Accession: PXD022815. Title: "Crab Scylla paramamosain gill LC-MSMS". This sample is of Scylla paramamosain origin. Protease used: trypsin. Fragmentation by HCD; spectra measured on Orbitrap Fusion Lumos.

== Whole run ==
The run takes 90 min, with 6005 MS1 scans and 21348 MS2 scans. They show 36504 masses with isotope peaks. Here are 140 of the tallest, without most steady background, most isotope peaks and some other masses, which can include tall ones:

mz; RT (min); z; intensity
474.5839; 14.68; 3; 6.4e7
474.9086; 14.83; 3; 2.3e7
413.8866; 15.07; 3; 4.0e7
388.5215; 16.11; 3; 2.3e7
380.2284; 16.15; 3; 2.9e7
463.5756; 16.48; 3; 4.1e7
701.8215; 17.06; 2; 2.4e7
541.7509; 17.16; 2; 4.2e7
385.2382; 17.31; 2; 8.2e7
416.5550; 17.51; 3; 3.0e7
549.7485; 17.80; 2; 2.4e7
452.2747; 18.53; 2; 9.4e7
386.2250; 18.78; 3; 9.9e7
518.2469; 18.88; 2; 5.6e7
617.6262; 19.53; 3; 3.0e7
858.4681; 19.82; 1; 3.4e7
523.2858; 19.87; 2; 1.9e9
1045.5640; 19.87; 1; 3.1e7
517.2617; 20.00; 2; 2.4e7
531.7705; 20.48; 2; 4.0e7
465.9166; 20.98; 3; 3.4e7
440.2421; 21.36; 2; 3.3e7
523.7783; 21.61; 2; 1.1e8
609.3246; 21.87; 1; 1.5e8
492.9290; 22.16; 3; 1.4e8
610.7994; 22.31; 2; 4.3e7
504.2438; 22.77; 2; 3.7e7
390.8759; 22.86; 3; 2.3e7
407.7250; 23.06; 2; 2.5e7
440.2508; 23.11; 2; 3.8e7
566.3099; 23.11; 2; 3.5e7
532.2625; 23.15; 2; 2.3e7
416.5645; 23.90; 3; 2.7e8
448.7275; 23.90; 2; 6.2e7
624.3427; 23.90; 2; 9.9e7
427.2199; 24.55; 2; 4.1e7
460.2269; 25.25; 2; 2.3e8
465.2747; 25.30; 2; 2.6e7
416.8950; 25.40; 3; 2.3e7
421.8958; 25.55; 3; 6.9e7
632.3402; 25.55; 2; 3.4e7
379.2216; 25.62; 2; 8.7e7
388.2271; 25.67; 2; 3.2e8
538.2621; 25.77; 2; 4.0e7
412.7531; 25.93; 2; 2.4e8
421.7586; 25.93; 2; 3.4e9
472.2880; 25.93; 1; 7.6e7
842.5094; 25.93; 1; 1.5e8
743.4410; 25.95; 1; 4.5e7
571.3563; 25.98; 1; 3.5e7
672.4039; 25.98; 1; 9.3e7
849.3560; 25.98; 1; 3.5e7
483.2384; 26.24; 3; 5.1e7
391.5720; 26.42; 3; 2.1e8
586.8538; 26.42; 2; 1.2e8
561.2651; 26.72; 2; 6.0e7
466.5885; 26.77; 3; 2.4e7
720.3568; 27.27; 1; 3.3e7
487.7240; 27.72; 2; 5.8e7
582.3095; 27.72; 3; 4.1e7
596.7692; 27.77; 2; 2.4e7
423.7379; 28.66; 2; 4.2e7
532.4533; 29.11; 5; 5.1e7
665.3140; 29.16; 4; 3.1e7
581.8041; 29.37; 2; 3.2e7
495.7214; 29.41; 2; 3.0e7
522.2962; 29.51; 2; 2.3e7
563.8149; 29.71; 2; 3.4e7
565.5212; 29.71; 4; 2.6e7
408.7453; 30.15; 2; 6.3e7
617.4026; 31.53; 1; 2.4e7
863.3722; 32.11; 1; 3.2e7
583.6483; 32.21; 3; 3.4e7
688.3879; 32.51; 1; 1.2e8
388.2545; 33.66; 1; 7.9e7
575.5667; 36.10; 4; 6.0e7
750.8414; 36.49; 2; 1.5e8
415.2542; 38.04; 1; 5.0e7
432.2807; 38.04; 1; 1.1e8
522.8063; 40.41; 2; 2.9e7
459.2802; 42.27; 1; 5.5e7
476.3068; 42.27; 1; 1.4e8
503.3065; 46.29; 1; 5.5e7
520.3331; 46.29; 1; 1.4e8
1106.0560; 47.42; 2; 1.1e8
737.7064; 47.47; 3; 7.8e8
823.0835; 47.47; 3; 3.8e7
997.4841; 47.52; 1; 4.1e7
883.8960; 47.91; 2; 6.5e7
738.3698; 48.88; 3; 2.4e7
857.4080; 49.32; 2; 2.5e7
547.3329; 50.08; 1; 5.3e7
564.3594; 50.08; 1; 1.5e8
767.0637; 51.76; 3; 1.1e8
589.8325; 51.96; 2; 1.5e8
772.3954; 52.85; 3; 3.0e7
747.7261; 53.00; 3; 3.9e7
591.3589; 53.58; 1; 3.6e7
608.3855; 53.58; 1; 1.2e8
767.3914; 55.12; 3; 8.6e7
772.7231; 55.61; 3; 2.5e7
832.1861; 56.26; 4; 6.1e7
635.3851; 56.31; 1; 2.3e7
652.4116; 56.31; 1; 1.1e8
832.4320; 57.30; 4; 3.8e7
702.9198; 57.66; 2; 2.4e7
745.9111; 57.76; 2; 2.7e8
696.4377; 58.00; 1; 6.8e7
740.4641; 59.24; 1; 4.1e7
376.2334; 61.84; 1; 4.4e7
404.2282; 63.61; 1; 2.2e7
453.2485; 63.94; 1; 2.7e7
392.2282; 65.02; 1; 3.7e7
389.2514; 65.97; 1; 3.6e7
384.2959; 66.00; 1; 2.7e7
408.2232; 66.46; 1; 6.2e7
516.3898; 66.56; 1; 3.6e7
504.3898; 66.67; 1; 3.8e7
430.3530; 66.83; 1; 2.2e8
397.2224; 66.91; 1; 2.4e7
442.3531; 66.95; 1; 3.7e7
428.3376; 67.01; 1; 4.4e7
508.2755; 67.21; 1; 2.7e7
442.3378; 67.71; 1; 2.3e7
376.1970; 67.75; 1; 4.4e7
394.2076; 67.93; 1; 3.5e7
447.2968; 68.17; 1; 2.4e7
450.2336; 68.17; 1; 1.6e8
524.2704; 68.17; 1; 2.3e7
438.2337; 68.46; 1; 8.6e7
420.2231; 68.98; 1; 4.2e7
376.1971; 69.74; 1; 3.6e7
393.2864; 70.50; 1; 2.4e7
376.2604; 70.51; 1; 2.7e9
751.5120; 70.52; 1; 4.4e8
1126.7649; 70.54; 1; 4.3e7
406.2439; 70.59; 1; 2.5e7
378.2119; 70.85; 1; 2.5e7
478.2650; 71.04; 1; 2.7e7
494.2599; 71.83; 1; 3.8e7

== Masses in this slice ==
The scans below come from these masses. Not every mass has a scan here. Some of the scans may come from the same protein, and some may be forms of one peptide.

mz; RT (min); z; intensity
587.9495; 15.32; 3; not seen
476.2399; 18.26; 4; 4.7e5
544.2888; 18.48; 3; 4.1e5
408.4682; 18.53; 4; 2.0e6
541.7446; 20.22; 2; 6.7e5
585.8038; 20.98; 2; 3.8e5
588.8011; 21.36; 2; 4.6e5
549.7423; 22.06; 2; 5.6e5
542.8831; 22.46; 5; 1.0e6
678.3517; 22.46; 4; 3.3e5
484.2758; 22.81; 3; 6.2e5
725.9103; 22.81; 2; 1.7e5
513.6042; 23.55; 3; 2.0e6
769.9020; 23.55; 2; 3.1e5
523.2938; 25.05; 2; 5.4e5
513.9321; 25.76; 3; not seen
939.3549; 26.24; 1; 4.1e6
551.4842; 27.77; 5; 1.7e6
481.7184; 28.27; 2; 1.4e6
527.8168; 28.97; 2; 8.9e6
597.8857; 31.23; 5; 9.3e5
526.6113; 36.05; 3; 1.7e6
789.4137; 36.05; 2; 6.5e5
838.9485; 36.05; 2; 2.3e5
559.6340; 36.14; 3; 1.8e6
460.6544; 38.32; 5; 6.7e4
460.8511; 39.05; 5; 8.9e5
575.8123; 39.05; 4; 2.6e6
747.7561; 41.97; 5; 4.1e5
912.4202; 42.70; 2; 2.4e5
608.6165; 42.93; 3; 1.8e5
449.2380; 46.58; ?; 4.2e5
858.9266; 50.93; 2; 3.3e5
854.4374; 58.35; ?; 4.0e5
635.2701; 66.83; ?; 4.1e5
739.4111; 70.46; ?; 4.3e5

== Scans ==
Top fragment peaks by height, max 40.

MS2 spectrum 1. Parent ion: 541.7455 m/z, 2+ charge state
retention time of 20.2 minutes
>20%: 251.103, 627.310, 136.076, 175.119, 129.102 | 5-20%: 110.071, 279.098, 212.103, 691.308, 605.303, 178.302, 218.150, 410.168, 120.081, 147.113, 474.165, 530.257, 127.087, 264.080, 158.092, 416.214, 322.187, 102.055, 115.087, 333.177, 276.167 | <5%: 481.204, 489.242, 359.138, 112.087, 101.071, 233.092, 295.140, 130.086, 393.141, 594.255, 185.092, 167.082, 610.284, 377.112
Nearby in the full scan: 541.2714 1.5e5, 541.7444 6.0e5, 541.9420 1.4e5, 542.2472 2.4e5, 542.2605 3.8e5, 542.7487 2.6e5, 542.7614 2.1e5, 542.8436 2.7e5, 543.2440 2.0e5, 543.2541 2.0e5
Peptide call: DYIPNM[Oxidation]DAK, 99%
Source protein: Plastin-2 (O3P69_006362, A0AAW0U5A9)
Matched peaks: 129.10 y1-H2O | 130.09 y1-NH3 | 136.08 imm(Y) | 147.11 y1 | 212.10 int PN | 218.15 y2 | 251.10 a2 | 279.10 b2 | 333.18 y3 | 359.14 int PNM[Oxidation] | 377.11 int NM[Oxidation]D | 416.21 y4-CH4SO | 474.17 int PNM[Oxidation]D | 530.26 y5-CH4SO | 594.26 y5 | 627.31 y6-CH4SO | 691.31 y6

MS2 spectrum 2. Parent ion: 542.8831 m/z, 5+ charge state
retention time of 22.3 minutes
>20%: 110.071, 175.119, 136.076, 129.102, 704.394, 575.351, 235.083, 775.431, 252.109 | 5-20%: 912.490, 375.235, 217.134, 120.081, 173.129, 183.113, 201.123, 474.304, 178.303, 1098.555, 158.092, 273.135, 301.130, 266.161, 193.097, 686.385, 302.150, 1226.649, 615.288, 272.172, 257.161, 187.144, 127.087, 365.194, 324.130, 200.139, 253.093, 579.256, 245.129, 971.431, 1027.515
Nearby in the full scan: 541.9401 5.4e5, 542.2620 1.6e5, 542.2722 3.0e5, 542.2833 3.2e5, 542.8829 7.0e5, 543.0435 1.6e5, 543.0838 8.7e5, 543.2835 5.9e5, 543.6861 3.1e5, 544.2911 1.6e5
Peptide call: LNHKPFGYNIHYKADHAETVTVR, 99%
Source protein: Tyrosinase copper-binding domain-containing protein (O3P69_004988, A0AAW0UDF1)
Matched peaks: 110.07 imm(H) | 120.08 imm(F) | 136.08 imm(Y) | 158.09 y1-NH3 | 173.13 int TV-CO | 175.12 y1 | 183.11 int TV-H2O | 200.14 a2 | 201.12 int TV | 217.13 int PF-CO | 245.13 int PF | 252.11 int NH | 253.09 int DH | 257.16 y2-NH3 | 266.16 int HK | 273.14 int HY-CO | 301.13 int HY | 302.15 int PFG | 324.13 int ADH | 365.19 b3 | 375.24 y3 | 474.30 y4 | 575.35 y5 | 579.26 int PFGYN | 686.39 y6-H2O | 704.39 y6 | 775.43 y7 | 912.49 y8 | 1027.52 y9 | 1098.56 y10 | 1226.65 y11

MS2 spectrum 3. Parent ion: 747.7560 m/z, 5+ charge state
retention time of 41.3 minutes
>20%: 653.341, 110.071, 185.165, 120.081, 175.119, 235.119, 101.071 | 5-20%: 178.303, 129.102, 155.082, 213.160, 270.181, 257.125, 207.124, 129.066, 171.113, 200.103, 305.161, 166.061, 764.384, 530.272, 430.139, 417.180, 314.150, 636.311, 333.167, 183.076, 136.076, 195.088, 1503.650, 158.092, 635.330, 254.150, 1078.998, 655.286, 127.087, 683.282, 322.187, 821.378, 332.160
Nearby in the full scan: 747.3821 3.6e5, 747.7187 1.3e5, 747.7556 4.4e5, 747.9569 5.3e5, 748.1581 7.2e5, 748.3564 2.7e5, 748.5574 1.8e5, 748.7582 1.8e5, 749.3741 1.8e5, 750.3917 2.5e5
Peptide call: VLGAQADPHGKFNMPP[Oxidation]GVM[Dioxidation]EHFETATRDPSFFR, 25%; VLGAQADPHGKFNM[Oxidation]PPGVM[Dioxidation]EHFETATRDPSFFR, 10%; none of these, 65%
Source protein: Tyrosinase copper-binding domain-containing protein (O3P69_004988, A0AAW0UDF1), if the peptide is right
Matched peaks (top candidate): 101.07 imm(Q) | 110.07 imm(H) | 120.08 imm(F) | 129.07 int GA | 158.09 y1-NH3 | 171.11 int LG | 175.12 y1 | 185.17 a2 | 195.09 int HG | 200.10 int AQ | 207.12 int PH-CO | 213.16 b2 | 235.12 int PH | 257.13 int GAQ | 270.18 b3 | 305.16 y2-NH3 | 314.15 int PSF-H2O | 322.19 y2 | 332.16 int PSF | 430.14 int M[Dioxidation]EH | 635.33 y5-H2O | 636.31 y5-NH3 | 653.34 y5

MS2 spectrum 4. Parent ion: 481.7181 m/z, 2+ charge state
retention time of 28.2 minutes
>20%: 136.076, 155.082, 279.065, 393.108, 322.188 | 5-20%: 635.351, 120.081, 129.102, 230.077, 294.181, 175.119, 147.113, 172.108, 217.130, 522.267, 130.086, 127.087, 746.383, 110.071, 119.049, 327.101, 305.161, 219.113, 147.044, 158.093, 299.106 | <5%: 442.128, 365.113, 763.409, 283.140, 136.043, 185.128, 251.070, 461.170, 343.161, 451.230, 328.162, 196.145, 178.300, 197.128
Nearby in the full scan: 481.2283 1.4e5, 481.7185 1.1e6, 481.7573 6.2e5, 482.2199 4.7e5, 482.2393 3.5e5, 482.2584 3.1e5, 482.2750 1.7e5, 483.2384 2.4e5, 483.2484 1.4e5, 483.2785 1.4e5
Peptide call: YM[Dioxidation]DNIFK, 45%; none of these, 55%
Source protein: Tyrosinase copper-binding domain-containing protein (O3P69_004988, A0AAW0UDF1), if the peptide is right
Matched peaks: 120.08 imm(F) | 129.10 y1-H2O | 130.09 y1-NH3 | 136.08 imm(Y) | 147.11 y1 | 294.18 y2 | 299.11 a2 | 327.10 b2 | 343.16 int DNI | 393.11 int M[Dioxidation]DN | 442.13 b3

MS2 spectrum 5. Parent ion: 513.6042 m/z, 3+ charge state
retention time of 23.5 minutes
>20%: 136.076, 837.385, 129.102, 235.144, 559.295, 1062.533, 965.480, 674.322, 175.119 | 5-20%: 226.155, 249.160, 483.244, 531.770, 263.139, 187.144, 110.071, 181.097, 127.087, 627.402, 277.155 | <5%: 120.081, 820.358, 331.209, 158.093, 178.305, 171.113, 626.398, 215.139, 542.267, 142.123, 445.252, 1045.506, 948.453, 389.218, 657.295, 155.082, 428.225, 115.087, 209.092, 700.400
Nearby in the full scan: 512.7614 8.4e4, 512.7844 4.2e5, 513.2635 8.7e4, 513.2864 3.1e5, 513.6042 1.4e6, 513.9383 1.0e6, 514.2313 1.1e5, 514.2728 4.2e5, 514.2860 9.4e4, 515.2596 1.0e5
Peptide call: VYLTPKYDNNGVR, 99%
Source protein: Tyrosinase copper-binding domain-containing protein (O3P69_004988, A0AAW0UDF1)
Matched peaks: 136.08 imm(Y) | 158.09 y1-NH3 | 175.12 y1 | 187.14 int LT-CO | 215.14 int LT | 226.16 int PK | 235.14 a2 | 249.16 int YL-CO | 263.14 b2 | 277.16 int YL | 331.21 y3 | 389.22 int PKY | 428.23 y4-NH3 | 445.25 y4 | 483.24 y8++ | 531.77 y9++ | 542.27 y5-NH3 | 559.30 y5 | 657.30 y6-NH3 | 674.32 y6 | 820.36 y7-NH3 | 837.39 y7 | 948.45 y8-NH3 | 965.48 y8 | 1045.51 y9-NH3 | 1062.53 y9

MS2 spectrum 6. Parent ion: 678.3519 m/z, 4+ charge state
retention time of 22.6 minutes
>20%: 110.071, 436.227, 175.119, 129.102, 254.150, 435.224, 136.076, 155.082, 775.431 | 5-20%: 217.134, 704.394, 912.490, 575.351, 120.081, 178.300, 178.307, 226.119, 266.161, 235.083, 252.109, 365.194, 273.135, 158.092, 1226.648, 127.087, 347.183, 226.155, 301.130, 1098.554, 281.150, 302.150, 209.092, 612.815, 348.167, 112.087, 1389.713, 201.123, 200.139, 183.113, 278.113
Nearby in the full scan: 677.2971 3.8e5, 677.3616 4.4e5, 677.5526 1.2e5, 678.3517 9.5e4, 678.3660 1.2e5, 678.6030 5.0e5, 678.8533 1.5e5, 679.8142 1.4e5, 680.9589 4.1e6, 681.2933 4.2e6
Same neutral mass as scan 2, at another charge and at about the same time. Shared peaks include scan 2's b3, y1, y5, y6, y7, y8, y10 and y11.
Peptide call: LNHKPFGYNIHYKADHAETVTVR, 90%
Source protein: Tyrosinase copper-binding domain-containing protein (O3P69_004988, A0AAW0UDF1)
Matched peaks: 110.07 imm(H) | 112.09 imm(R-NH3) | 120.08 imm(F) | 136.08 imm(Y) | 158.09 y1-NH3 | 175.12 y1 | 183.11 int TV-H2O | 200.14 a2 | 201.12 int TV | 226.16 int KP | 252.11 int NH | 266.16 int HK | 273.14 int HY-CO | 278.11 int YN | 301.13 int HY | 302.15 int PFG | 347.18 b3-H2O | 348.17 b3-NH3 | 365.19 b3 | 575.35 y5 | 704.39 y6 | 775.43 y7 | 912.49 y8 | 1098.55 y10 | 1226.65 y11 | 1389.71 y12

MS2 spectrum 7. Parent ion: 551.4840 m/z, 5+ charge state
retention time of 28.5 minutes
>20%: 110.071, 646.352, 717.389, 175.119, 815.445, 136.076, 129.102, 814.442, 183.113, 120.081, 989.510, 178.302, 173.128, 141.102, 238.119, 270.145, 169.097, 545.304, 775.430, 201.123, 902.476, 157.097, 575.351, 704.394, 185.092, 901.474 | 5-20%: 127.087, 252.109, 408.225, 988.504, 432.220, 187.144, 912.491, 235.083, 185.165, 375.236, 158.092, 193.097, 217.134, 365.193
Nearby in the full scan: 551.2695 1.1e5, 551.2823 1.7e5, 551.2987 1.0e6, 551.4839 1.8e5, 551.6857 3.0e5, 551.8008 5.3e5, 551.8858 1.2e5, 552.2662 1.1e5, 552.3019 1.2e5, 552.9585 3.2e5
Peptide call: LNHK[Carbamyl]PFGYNIHYKADHAETVTVR, 20%; LNHKPFGYNIHYK[Carbamyl]ADHAETVTVR, 15%; none of these, 65%
Source protein: Tyrosinase copper-binding domain-containing protein (O3P69_004988, A0AAW0UDF1), if the peptide is right
Matched peaks (top candidate): 110.07 imm(H) | 120.08 imm(F) | 136.08 imm(Y) | 158.09 y1-NH3 | 175.12 y1 | 365.19 b3 | 375.24 y3 | 575.35 y5 | 704.39 y6 | 775.43 y7 | 912.49 y8

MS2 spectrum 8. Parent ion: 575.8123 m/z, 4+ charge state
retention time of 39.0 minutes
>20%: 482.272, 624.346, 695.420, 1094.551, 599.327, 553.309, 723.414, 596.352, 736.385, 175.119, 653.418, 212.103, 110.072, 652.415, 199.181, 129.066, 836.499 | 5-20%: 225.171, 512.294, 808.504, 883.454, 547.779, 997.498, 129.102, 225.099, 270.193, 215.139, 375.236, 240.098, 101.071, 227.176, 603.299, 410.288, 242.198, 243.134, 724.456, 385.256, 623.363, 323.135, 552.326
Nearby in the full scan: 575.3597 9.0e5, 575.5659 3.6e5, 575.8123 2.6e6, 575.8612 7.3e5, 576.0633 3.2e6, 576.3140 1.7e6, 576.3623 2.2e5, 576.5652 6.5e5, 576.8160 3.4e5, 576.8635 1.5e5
Peptide call: RIPN[Deamidated]AAVLLEQPNFHSHTVR, 98%
Source protein: Tyrosinase copper-binding domain-containing protein (O3P69_004988, A0AAW0UDF1)
Matched peaks: 101.07 imm(Q) | 110.07 imm(H) | 175.12 y1 | 199.18 int LL-CO | 212.10 int PN | 215.14 int LE-CO | 225.10 int HS | 227.18 int LL | 242.20 a2 | 243.13 int LE | 270.19 b2 | 375.24 y3 | 482.27 b4 | 512.29 y4 | 547.78 y9++ | 553.31 b5 | 596.35 a6 | 599.33 y5 | 603.30 y10-NH3++ | 624.35 b6 | 695.42 a7 | 723.41 b7 | 736.39 y6 | 808.50 a8 | 836.50 b8 | 883.45 y7 | 997.50 y8 | 1094.55 y9

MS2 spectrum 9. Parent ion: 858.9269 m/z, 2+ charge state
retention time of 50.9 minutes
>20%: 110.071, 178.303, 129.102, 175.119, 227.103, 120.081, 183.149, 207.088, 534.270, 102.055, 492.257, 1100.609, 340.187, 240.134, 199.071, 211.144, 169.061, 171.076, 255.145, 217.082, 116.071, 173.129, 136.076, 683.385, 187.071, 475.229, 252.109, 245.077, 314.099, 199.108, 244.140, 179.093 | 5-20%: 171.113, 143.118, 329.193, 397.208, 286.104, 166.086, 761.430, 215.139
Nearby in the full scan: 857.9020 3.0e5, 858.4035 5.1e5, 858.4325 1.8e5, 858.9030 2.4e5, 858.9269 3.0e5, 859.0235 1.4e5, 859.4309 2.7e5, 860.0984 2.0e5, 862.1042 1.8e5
Peptide call: no peptide assigned

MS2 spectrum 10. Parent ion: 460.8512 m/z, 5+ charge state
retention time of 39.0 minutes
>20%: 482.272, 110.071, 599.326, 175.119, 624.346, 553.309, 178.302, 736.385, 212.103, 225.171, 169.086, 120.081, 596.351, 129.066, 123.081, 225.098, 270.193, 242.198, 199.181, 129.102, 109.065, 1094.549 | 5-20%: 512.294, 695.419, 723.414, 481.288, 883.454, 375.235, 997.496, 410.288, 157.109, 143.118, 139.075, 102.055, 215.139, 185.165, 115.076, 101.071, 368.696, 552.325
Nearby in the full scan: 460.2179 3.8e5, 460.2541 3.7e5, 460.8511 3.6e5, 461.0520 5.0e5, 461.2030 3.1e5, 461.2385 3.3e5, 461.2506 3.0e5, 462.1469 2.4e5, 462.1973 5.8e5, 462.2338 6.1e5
The same neutral mass as scan 8, at another charge and at about the same time. Recurring here: scan 8's y1, y3, y4, y5, y6, y7, y8 and y9.
Peptide call: RIPN[Deamidated]AAVLLEQPNFHSHTVR, 95%
Source protein: Tyrosinase copper-binding domain-containing protein (O3P69_004988, A0AAW0UDF1)
Matched peaks: 101.07 imm(Q) | 102.06 imm(E) | 110.07 imm(H) | 120.08 imm(F) | 157.11 y1-H2O | 175.12 y1 | 212.10 int PN | 225.10 int HS | 242.20 a2 | 270.19 b2 | 368.70 y6++ | 375.24 y3 | 482.27 b4 | 512.29 y4 | 553.31 b5 | 596.35 a6 | 599.33 y5 | 624.35 b6 | 695.42 a7 | 723.41 b7 | 736.39 y6 | 883.45 y7 | 997.50 y8 | 1094.55 y9

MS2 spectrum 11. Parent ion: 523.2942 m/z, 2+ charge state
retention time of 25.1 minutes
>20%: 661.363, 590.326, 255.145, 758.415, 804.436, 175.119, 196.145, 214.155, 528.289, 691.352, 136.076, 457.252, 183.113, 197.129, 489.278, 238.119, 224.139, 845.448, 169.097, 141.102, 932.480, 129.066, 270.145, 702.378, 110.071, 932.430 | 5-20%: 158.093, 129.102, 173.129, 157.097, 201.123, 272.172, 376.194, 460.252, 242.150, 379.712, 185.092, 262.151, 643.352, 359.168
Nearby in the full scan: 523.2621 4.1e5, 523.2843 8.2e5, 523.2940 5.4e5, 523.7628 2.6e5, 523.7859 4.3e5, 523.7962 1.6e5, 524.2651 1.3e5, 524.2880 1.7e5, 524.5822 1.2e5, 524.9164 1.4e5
Peptide call: QILYAGGAPR, 99%
Source protein: Integrin alpha-2 domain-containing protein (O3P69_016477, A0AAW0TEJ4)
Matched peaks: 129.07 int AG | 136.08 imm(Y) | 141.10 int AP-CO | 158.09 y1-NH3 | 169.10 int AP | 175.12 y1 | 214.16 a2 | 224.14 b2-H2O | 242.15 b2 | 255.15 y2-NH3 | 272.17 y2 | 457.25 y5 | 528.29 y6 | 691.35 y7 | 804.44 y8

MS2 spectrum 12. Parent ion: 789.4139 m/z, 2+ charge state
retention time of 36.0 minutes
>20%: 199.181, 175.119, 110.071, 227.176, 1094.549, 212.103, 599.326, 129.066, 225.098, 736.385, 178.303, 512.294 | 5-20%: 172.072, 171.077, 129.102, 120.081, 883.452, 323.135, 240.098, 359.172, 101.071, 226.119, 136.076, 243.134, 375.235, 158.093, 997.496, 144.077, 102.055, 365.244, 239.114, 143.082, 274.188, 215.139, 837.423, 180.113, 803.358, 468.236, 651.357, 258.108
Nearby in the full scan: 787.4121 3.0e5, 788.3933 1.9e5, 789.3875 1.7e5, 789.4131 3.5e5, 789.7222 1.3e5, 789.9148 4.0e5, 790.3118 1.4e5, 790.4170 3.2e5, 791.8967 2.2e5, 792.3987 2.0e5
Relative to scan 10, this peptide measures about 722.41 Da lighter. Shared peaks include that scan's y1, y3, y4, y5, y6, y7, y8 and y9.
Peptide call: LLEQPNFHSHTVR, 99%
Source protein: Tyrosinase copper-binding domain-containing protein (O3P69_004988, A0AAW0UDF1)
Matched peaks: 101.07 imm(Q) | 102.06 imm(E) | 110.07 imm(H) | 120.08 imm(F) | 158.09 y1-NH3 | 175.12 y1 | 199.18 a2 | 212.10 int PN | 215.14 int LE-CO | 225.10 int HS | 226.12 int QP | 227.18 b2 | 239.11 int HT | 240.10 int EQ-H2O | 243.13 int LE | 258.11 int EQ | 274.19 y2 | 359.17 int PNF | 375.24 y3 | 512.29 y4 | 599.33 y5 | 736.39 y6 | 883.45 y7 | 997.50 y8 | 1094.55 y9

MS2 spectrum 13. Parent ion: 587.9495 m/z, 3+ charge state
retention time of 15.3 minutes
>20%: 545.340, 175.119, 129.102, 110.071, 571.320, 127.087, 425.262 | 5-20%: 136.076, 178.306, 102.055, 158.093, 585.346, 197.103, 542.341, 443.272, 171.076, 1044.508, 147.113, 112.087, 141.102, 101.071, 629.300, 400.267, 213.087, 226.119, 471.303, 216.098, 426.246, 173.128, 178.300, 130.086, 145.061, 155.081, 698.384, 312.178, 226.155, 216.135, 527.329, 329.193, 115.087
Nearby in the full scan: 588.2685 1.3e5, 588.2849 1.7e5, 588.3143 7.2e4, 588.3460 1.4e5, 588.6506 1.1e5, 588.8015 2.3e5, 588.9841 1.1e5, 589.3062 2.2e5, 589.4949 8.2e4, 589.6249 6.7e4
Peptide call: SSLNTSQSSSTQELHR, 70%; none of these, 30%
Source protein: Rab11 family-interacting protein 1 (O3P69_007529, A0AAW0V4T3), if the peptide is right
Matched peaks: 101.07 imm(Q) | 102.06 imm(E) | 110.07 imm(H) | 112.09 imm(R-NH3) | 158.09 y1-NH3 | 175.12 y1 | 312.18 y2 | 425.26 y3 | 1044.51 y9

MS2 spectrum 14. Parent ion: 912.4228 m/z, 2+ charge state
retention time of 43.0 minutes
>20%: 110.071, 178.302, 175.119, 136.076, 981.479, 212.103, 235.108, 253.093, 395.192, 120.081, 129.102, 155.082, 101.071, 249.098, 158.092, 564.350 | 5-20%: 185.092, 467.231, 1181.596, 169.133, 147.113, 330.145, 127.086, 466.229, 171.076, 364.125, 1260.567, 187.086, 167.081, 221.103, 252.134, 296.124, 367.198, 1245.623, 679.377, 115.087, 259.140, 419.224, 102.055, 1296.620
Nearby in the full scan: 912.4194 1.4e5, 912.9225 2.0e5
Peptide call: DFQHDTVPNPSYFTR, 90%
Source protein: Integrin alpha-2 domain-containing protein (O3P69_016477, A0AAW0TEJ4)
Matched peaks: 101.07 imm(Q) | 110.07 imm(H) | 120.08 imm(F) | 136.08 imm(Y) | 158.09 y1-NH3 | 175.12 y1 | 235.11 a2 | 259.14 y2-NH3 | 981.48 y8 | 1181.60 y10 | 1296.62 y11

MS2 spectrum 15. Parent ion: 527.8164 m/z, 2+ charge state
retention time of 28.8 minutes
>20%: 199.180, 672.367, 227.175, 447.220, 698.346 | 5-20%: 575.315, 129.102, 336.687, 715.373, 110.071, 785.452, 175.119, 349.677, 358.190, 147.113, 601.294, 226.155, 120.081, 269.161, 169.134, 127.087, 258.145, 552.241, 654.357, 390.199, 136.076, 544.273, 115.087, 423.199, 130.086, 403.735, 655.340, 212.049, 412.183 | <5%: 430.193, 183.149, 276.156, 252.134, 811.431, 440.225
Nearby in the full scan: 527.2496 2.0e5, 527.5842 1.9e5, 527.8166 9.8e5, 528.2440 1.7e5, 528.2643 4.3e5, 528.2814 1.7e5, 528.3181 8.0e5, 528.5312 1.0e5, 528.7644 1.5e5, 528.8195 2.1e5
Peptide call: [Carbamyl]-LLLPKGNEK, 85%; none of these, 15%
Source protein: Tyrosinase copper-binding domain-containing protein (O3P69_004988, A0AAW0UDF1)
Matched peaks: 129.10 a1 | 130.09 y1-NH3 | 147.11 y1 | 258.15 y2-H2O | 276.16 y2 | 336.69 y6++ | 390.20 y3 | 430.19 y4-NH3 | 447.22 y4 | 575.32 y5 | 654.36 y6-H2O | 655.34 y6-NH3 | 672.37 y6 | 785.45 y7

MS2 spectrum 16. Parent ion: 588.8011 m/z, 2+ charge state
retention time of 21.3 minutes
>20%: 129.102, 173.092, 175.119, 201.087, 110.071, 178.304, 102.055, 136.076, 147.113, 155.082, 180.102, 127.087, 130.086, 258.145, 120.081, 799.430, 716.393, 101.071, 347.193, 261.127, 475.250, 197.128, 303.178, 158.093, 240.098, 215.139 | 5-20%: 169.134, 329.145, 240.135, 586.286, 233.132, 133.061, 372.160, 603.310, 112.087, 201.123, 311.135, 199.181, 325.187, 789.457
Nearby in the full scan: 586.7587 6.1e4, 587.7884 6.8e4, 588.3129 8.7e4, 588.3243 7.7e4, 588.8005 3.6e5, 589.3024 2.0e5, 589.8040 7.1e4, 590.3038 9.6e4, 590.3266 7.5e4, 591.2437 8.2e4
Peptide call: AEIM[Oxidation]LQQAEK, 99%
Source protein: Plastin-2 (O3P69_006362, A0AAW0U5A9)
Matched peaks: 101.07 imm(Q) | 102.06 imm(E) | 129.10 y1-H2O | 130.09 y1-NH3 | 147.11 y1 | 173.09 a2 | 201.09 b2 | 258.15 y2-H2O | 311.14 int QAE-H2O | 329.15 int QAE | 347.19 y3 | 475.25 y4 | 586.29 y5-NH3 | 603.31 y5 | 716.39 y6 | 799.43 y7-CH4SO

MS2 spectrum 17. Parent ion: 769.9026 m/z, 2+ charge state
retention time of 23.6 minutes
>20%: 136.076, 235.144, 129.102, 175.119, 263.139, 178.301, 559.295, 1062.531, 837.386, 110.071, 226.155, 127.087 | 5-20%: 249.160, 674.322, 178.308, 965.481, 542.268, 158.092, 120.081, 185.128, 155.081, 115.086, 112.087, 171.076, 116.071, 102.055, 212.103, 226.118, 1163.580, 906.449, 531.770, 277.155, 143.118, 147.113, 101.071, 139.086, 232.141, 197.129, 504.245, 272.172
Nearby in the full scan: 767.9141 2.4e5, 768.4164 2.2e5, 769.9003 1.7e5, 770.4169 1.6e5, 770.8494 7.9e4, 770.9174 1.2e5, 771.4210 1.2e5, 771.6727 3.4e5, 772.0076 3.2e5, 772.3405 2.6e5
The same neutral mass as scan 5, at another charge and at about the same time. Recurring here: scan 5's b2, y1, y5, y6, y7, y8, y9 and y9++.
Peptide call: VYLTPKYDNNGVR, 99%
Source protein: Tyrosinase copper-binding domain-containing protein (O3P69_004988, A0AAW0UDF1)
Matched peaks: 112.09 imm(R-NH3) | 136.08 imm(Y) | 158.09 y1-NH3 | 175.12 y1 | 226.16 int PK | 235.14 a2 | 249.16 int YL-CO | 263.14 b2 | 277.16 int YL | 504.25 int PKYD | 531.77 y9++ | 542.27 y5-NH3 | 559.30 y5 | 674.32 y6 | 837.39 y7 | 965.48 y8 | 1062.53 y9 | 1163.58 y10

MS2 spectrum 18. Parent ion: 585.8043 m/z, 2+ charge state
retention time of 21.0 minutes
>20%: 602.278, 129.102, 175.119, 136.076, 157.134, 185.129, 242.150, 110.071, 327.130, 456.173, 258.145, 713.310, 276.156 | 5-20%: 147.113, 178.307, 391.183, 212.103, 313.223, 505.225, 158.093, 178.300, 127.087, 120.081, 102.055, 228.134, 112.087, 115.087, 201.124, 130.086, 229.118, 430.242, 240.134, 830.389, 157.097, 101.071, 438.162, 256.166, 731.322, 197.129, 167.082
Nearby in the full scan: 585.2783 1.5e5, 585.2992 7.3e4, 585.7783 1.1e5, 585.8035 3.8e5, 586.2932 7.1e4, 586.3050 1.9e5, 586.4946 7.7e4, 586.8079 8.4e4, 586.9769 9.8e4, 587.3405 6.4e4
Peptide call: LAGVVEPNDEK, 99%
Source protein: Integrin beta (O3P69_002792, A0AAW0UMA3)
Matched peaks: 102.06 imm(E) | 129.10 y1-H2O | 130.09 y1-NH3 | 147.11 y1 | 157.10 int GV | 157.13 a2 | 185.13 b2 | 201.12 int VE-CO | 212.10 int PN | 228.13 int AGV | 229.12 int VE | 242.15 b3 | 256.17 int GVV | 258.15 y2-H2O | 276.16 y2 | 327.13 int PND | 391.18 y3 | 456.17 int EPND | 505.23 y4 | 602.28 y5 | 713.31 y6-H2O | 731.32 y6 | 830.39 y7

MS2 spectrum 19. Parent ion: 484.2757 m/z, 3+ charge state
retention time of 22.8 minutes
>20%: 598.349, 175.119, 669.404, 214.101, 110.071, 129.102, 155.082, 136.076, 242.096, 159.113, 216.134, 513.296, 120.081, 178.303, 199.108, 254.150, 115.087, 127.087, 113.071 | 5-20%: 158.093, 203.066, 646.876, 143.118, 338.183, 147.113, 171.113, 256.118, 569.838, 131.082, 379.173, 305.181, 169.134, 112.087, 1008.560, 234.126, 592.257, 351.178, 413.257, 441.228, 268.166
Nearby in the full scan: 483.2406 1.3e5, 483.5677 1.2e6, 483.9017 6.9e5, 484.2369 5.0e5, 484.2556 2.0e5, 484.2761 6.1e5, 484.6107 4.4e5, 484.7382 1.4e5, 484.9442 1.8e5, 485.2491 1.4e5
Peptide call: GTPGLAERPGAAVVR, 99%
Source protein: Rab11 family-interacting protein 1 (O3P69_007529, A0AAW0V4T3)
Matched peaks: 112.09 imm(R-NH3) | 131.08 a2 | 158.09 y1-NH3 | 175.12 y1 | 268.17 int PGL | 413.26 y8++ | 513.30 y10++ | 569.84 y11++ | 598.35 y12++ | 646.88 y13++ | 669.40 y7 | 1008.56 y10-NH3

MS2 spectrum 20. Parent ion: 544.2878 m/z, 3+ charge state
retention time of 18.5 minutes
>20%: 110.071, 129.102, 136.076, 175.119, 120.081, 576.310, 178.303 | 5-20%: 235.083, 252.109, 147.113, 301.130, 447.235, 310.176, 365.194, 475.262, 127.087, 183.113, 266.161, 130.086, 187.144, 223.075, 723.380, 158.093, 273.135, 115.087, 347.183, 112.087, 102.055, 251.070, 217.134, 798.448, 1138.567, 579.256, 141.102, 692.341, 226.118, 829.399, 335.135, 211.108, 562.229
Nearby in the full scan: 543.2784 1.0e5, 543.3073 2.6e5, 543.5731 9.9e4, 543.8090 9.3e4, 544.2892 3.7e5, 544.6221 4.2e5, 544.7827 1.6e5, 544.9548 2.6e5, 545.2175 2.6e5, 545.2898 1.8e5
Against scan 6, this peptide measures about 1079.54 Da lighter. The peaks in common include that scan's b3. Shifted by that mass: that scan's y11 to 147.11 (y1 here), y12 to 310.18 (y2 here).
Peptide call: LNHKPFGYNIHYK, 90%
Source protein: Tyrosinase copper-binding domain-containing protein (O3P69_004988, A0AAW0UDF1)
Matched peaks: 110.07 imm(H) | 120.08 imm(F) | 129.10 y1-H2O | 130.09 y1-NH3 | 136.08 imm(Y) | 147.11 y1 | 211.11 b2-NH3 | 310.18 y2 | 335.14 int GYN | 347.18 b3-H2O | 365.19 b3 | 447.24 y3 | 579.26 int PFGYN | 692.34 int PFGYNI | 1138.57 y9

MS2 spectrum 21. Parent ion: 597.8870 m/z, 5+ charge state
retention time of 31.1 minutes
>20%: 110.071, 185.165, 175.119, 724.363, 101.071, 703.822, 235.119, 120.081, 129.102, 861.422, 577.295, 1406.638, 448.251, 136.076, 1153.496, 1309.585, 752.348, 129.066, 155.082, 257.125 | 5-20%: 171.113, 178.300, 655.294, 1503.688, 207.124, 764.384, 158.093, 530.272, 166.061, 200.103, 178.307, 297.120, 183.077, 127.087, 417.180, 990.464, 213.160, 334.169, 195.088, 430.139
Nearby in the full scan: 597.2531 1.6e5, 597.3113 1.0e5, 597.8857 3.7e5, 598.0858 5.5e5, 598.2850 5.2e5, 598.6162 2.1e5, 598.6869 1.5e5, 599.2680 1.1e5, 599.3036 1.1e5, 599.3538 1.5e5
Peptide call: VLGAQADPHGKFNM[Oxidation]PPGVM[Dioxidation]EHFETATR, 30%; VLGAQADP[Oxidation]HGKFNMPPGVM[Dioxidation]EHFETATR, 5%; none of these, 65%
Source protein: Tyrosinase copper-binding domain-containing protein (O3P69_004988, A0AAW0UDF1), if the peptide is right
Matched peaks (top candidate): 101.07 imm(Q) | 110.07 imm(H) | 120.08 imm(F) | 127.09 int PG-CO | 129.07 int GA | 155.08 int PG | 158.09 y1-NH3 | 171.11 int LG | 175.12 y1 | 185.17 a2 | 195.09 int HG | 200.10 int AQ | 207.12 int PH-CO | 213.16 b2 | 235.12 int PH | 257.13 int GAQ | 417.18 int PGVM[Dioxidation] | 430.14 int M[Dioxidation]EH | 448.25 y4 | 577.30 y5 | 655.29 y11++ | 703.82 y12++ | 724.36 y6 | 752.35 y13++ | 861.42 y7 | 990.46 y8 | 1153.50 y9 | 1309.59 y11 | 1406.64 y12 | 1503.69 y13

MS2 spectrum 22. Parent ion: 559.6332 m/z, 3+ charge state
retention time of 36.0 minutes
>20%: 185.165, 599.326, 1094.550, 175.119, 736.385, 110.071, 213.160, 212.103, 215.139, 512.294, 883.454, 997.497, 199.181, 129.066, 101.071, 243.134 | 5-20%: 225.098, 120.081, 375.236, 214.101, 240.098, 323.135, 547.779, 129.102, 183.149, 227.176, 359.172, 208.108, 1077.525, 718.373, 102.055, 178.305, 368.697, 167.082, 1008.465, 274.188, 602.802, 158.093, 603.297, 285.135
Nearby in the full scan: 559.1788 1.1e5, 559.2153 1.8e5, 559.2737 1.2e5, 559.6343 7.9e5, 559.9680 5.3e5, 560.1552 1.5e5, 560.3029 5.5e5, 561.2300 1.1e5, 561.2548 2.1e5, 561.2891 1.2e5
Against scan 12, the neutral mass is about 99.06 Da heavier. The peaks in common include scan 12's y2, y3, y4, y5, y6, y7, y8 and y9.
Peptide call: VLLEQPNFHSHTVR, 99%
Source protein: Tyrosinase copper-binding domain-containing protein (O3P69_004988, A0AAW0UDF1)
Matched peaks: 101.07 imm(Q) | 102.06 imm(E) | 110.07 imm(H) | 120.08 imm(F) | 158.09 y1-NH3 | 175.12 y1 | 185.17 a2 | 199.18 int LL-CO | 212.10 int PN | 213.16 b2 | 215.14 int LE-CO | 225.10 int HS | 227.18 int LL | 243.13 int LE | 274.19 y2 | 285.14 int FH | 359.17 int PNF | 368.70 y6++ | 375.24 y3 | 512.29 y4 | 547.78 y9++ | 599.33 y5 | 602.80 y10-H2O++ | 603.30 y10-NH3++ | 718.37 y6-H2O | 736.39 y6 | 883.45 y7 | 997.50 y8 | 1077.53 y9-NH3 | 1094.55 y9

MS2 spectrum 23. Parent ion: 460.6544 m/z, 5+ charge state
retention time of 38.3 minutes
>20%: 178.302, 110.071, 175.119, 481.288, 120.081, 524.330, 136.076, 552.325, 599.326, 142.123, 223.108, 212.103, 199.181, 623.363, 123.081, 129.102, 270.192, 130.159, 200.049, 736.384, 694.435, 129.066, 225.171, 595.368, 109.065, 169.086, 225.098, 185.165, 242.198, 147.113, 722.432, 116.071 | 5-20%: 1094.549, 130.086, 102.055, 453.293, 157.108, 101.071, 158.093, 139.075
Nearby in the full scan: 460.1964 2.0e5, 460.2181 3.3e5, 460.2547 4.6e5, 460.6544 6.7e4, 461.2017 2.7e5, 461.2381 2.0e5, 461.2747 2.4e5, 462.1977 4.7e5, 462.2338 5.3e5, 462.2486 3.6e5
Compared with scan 10, the neutral mass is about 0.98 Da lighter. The peaks in common include scan 10's b2, y1, y5, y6 and y9. Moved by the same mass: that scan's b4 to 481.29, b5 to 552.33, b6 to 623.36, b7 to 722.43.
Peptide call: RIPNAAVLLEQPNFHSHTVR, 90%
Source protein: Tyrosinase copper-binding domain-containing protein (O3P69_004988, A0AAW0UDF1)
Matched peaks: 101.07 imm(Q) | 102.06 imm(E) | 110.07 imm(H) | 120.08 imm(F) | 157.11 y1-H2O | 158.09 y1-NH3 | 175.12 y1 | 212.10 int PN | 225.10 int HS | 242.20 a2 | 270.19 b2 | 453.29 a4 | 481.29 b4 | 524.33 a5 | 552.33 b5 | 595.37 a6 | 599.33 y5 | 623.36 b6 | 694.44 a7 | 722.43 b7 | 736.38 y6 | 1094.55 y9

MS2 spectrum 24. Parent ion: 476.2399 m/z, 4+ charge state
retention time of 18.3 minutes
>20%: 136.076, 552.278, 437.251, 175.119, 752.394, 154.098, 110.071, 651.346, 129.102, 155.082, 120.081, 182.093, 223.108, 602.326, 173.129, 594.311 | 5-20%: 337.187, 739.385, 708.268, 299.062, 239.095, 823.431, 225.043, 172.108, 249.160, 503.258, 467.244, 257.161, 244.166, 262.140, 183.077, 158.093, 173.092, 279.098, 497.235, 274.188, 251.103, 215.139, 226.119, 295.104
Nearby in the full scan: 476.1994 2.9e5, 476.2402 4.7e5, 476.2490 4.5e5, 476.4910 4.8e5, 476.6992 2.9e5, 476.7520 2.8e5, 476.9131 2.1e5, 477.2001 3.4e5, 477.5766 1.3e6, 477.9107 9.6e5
Peptide call: YLEATNKDEVHVQAER, 90%
Source protein: Integrin beta (O3P69_002792, A0AAW0UMA3)
Matched peaks: 110.07 imm(H) | 136.08 imm(Y) | 158.09 y1-NH3 | 175.12 y1 | 249.16 a2 | 503.26 y4 | 602.33 y5 | 739.39 y6
Probable second peptide in the scan: QATVDYVR/2 at m/z 476.25, with 274.19 y2 | 437.25 y3 | 552.28 y4 | 651.35 y5 | 752.39 y6 | 823.43 y7

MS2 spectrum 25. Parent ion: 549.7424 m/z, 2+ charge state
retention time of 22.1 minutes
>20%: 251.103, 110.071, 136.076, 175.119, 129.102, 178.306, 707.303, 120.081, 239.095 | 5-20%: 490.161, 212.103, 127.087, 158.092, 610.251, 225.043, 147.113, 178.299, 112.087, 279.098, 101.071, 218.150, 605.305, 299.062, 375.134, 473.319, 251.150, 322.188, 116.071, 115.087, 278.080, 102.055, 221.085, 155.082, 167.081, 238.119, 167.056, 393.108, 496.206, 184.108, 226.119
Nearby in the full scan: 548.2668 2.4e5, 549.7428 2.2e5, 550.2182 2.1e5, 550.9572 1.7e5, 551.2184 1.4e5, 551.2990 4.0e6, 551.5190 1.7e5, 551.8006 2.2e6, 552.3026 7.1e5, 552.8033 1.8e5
Relative to scan 1, the neutral mass is about 15.99 Da heavier. The peaks in common include that scan's b2, y1 and y2. Shifted by that mass: that scan's y5 to 610.25, y6 to 707.30.
Peptide call: DYIPNM[Dioxidation]DAK, 75%; none of these, 25%
Source protein: Plastin-2 (O3P69_006362, A0AAW0U5A9), if the peptide is right
Matched peaks: 129.10 y1-H2O | 136.08 imm(Y) | 147.11 y1 | 218.15 y2 | 251.10 a2 | 279.10 b2 | 375.13 int PNM[Dioxidation] | 393.11 int NM[Dioxidation]D | 490.16 int PNM[Dioxidation]D | 496.21 y4 | 610.25 y5 | 707.30 y6

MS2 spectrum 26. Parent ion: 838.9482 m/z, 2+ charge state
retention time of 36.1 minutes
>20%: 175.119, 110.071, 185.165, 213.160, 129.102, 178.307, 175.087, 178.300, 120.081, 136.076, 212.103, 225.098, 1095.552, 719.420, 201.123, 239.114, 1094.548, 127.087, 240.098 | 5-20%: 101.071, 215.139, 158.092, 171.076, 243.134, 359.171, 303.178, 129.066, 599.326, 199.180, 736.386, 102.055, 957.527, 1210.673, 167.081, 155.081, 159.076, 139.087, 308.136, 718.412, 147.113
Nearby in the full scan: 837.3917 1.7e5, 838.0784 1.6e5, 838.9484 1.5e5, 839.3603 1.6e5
The same neutral mass as scan 22, in a different charge state and at about the same time. Shared peaks include scan 22's b2, y1, y5, y6 and y9.
Peptide call: VLLEQPNFHSHTVR, 80%; none of these, 20%
Source protein: Tyrosinase copper-binding domain-containing protein (O3P69_004988, A0AAW0UDF1), if the peptide is right
Matched peaks: 101.07 imm(Q) | 102.06 imm(E) | 110.07 imm(H) | 120.08 imm(F) | 158.09 y1-NH3 | 175.12 y1 | 185.17 a2 | 213.16 b2 | 359.17 int PNF | 599.33 y5 | 736.39 y6 | 1094.55 y9 | 1095.55 y9 13C

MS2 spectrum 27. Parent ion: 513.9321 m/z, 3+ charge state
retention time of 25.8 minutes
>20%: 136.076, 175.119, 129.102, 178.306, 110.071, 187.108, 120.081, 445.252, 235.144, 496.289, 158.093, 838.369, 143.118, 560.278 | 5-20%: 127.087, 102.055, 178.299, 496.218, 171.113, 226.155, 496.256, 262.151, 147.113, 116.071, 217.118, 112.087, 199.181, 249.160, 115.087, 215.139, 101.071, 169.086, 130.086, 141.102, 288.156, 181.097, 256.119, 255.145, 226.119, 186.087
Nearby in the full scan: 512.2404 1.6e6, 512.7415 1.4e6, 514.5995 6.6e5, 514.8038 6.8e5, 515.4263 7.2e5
Compared with scan 5, the neutral mass is about 0.98 Da heavier. Shared peaks include that scan's y1 and y4. Moved by the same mass: that scan's y5 to 560.28, y7 to 838.37.
Peptide call: VYLTPKYDN[Deamidated]NGVR, 65%; VYLTPKYDNN[Deamidated]GVR, 5%; none of these, 30%
Source protein: Tyrosinase copper-binding domain-containing protein (O3P69_004988, A0AAW0UDF1), if the peptide is right
Matched peaks (top candidate): 112.09 imm(R-NH3) | 136.08 imm(Y) | 158.09 y1-NH3 | 175.12 y1 | 235.14 a2 | 445.25 y4 | 560.28 y5 | 838.37 y7

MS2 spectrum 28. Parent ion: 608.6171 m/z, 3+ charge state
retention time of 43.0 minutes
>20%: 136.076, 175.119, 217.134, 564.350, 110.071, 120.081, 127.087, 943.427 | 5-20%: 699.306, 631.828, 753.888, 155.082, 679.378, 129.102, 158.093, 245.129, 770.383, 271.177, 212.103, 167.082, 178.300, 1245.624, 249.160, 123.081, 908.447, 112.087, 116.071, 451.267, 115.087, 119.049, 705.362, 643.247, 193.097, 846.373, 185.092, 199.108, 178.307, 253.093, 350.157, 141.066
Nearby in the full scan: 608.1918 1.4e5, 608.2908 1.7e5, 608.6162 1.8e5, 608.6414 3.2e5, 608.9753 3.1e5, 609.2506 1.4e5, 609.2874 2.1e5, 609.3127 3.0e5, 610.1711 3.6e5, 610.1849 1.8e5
Peptide call: DFQHDTVPNPSYFTR, 60%; none of these, 40%
Source protein: Integrin alpha-2 domain-containing protein (O3P69_016477, A0AAW0TEJ4), if the peptide is right
Matched peaks: 110.07 imm(H) | 112.09 imm(R-NH3) | 120.08 imm(F) | 136.08 imm(Y) | 158.09 y1-NH3 | 175.12 y1 | 643.25 b5 | 770.38 y6
Probable second peptide in the scan: YGPPFPTRNDDIYLR/3 at m/z 608.64, with 451.27 y3 | 564.35 y4 | 679.38 y5 | 908.45 y7

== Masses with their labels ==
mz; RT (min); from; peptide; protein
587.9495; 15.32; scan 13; SSLNTSQSSSTQELHR (uncertain); Rab11 family-interacting protein 1 (A0AAW0V4T3), if the peptide is right
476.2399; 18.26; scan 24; YLEATNKDEVHVQAER; Integrin beta (A0AAW0UMA3)
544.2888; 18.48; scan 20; LNHKPFGYNIHYK; Tyrosinase copper-binding domain-containing protein (A0AAW0UDF1)
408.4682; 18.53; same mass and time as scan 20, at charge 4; LNHKPFGYNIHYK; Tyrosinase copper-binding domain-containing protein (A0AAW0UDF1)
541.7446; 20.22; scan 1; DYIPNM[Oxidation]DAK; Plastin-2 (A0AAW0U5A9)
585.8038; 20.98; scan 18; LAGVVEPNDEK; Integrin beta (A0AAW0UMA3)
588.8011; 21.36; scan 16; AEIM[Oxidation]LQQAEK; Plastin-2 (A0AAW0U5A9)
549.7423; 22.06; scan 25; DYIPNM[Dioxidation]DAK (uncertain); Plastin-2 (A0AAW0U5A9), if the peptide is right
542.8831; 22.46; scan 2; LNHKPFGYNIHYKADHAETVTVR; Tyrosinase copper-binding domain-containing protein (A0AAW0UDF1)
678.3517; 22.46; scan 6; LNHKPFGYNIHYKADHAETVTVR; Tyrosinase copper-binding domain-containing protein (A0AAW0UDF1)
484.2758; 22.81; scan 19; GTPGLAERPGAAVVR; Rab11 family-interacting protein 1 (A0AAW0V4T3)
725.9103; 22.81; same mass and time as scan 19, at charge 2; GTPGLAERPGAAVVR; Rab11 family-interacting protein 1 (A0AAW0V4T3)
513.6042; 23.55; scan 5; VYLTPKYDNNGVR; Tyrosinase copper-binding domain-containing protein (A0AAW0UDF1)
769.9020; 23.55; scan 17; VYLTPKYDNNGVR; Tyrosinase copper-binding domain-containing protein (A0AAW0UDF1)
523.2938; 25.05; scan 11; QILYAGGAPR; Integrin alpha-2 domain-containing protein (A0AAW0TEJ4)
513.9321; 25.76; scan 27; VYLTPKYDN[Deamidated]NGVR (uncertain); Tyrosinase copper-binding domain-containing protein (A0AAW0UDF1), if the peptide is right
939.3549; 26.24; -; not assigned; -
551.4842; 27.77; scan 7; LNHK[Carbamyl]PFGYNIHYKADHAETVTVR (only a guess); Tyrosinase copper-binding domain-containing protein (A0AAW0UDF1), if the peptide is right
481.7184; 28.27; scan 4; YM[Dioxidation]DNIFK (only a guess); Tyrosinase copper-binding domain-containing protein (A0AAW0UDF1), if the peptide is right
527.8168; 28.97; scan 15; [Carbamyl]-LLLPKGNEK; Tyrosinase copper-binding domain-containing protein (A0AAW0UDF1)
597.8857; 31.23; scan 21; VLGAQADPHGKFNM[Oxidation]PPGVM[Dioxidation]EHFETATR (only a guess); Tyrosinase copper-binding domain-containing protein (A0AAW0UDF1), if the peptide is right
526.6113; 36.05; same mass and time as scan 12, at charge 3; LLEQPNFHSHTVR; Tyrosinase copper-binding domain-containing protein (A0AAW0UDF1)
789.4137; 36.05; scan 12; LLEQPNFHSHTVR; Tyrosinase copper-binding domain-containing protein (A0AAW0UDF1)
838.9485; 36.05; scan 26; VLLEQPNFHSHTVR (uncertain); Tyrosinase copper-binding domain-containing protein (A0AAW0UDF1), if the peptide is right
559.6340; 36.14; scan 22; VLLEQPNFHSHTVR; Tyrosinase copper-binding domain-containing protein (A0AAW0UDF1)
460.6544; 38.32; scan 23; RIPNAAVLLEQPNFHSHTVR; Tyrosinase copper-binding domain-containing protein (A0AAW0UDF1)
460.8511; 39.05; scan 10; RIPN[Deamidated]AAVLLEQPNFHSHTVR; Tyrosinase copper-binding domain-containing protein (A0AAW0UDF1)
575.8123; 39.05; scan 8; RIPN[Deamidated]AAVLLEQPNFHSHTVR; Tyrosinase copper-binding domain-containing protein (A0AAW0UDF1)
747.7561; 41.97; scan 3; VLGAQADPHGKFNMPP[Oxidation]GVM[Dioxidation]EHFETATRDPSFFR (only a guess); Tyrosinase copper-binding domain-containing protein (A0AAW0UDF1), if the peptide is right
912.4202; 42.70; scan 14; DFQHDTVPNPSYFTR; Integrin alpha-2 domain-containing protein (A0AAW0TEJ4)
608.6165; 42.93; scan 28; DFQHDTVPNPSYFTR (uncertain); Integrin alpha-2 domain-containing protein (A0AAW0TEJ4), if the peptide is right
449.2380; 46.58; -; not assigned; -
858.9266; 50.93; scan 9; not assigned; -
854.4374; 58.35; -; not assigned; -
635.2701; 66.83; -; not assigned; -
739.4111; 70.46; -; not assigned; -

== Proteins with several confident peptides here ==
- Scans 1 and 16: 2 peptides of Plastin-2 (O3P69_006362, A0AAW0U5A9). These scans cover residues 358-367 and 646-654 of its 656 residues. Scan 25 may belong here too.
- Scans 2, 5, 6, 8, 10, 12, 15, 17, 20, 22 and 23: 7 peptides of Tyrosinase copper-binding domain-containing protein (O3P69_004988, A0AAW0UDF1). These scans cover residues 467-502, 577-585 and 638-657 of its 834 residues. Scans 3, 4, 7, 21, 26 and 27 may belong here too.
- Scans 11 and 14: 2 peptides of Integrin alpha-2 domain-containing protein (O3P69_016477, A0AAW0TEJ4). These scans cover residues 265-279 and 300-309 of its 1068 residues. Scan 28 may belong here too.
- Scans 18 and 24: 2 peptides of Integrin beta (O3P69_002792, A0AAW0UMA3). These scans cover residues 282-292 and 688-703 of its 782 residues.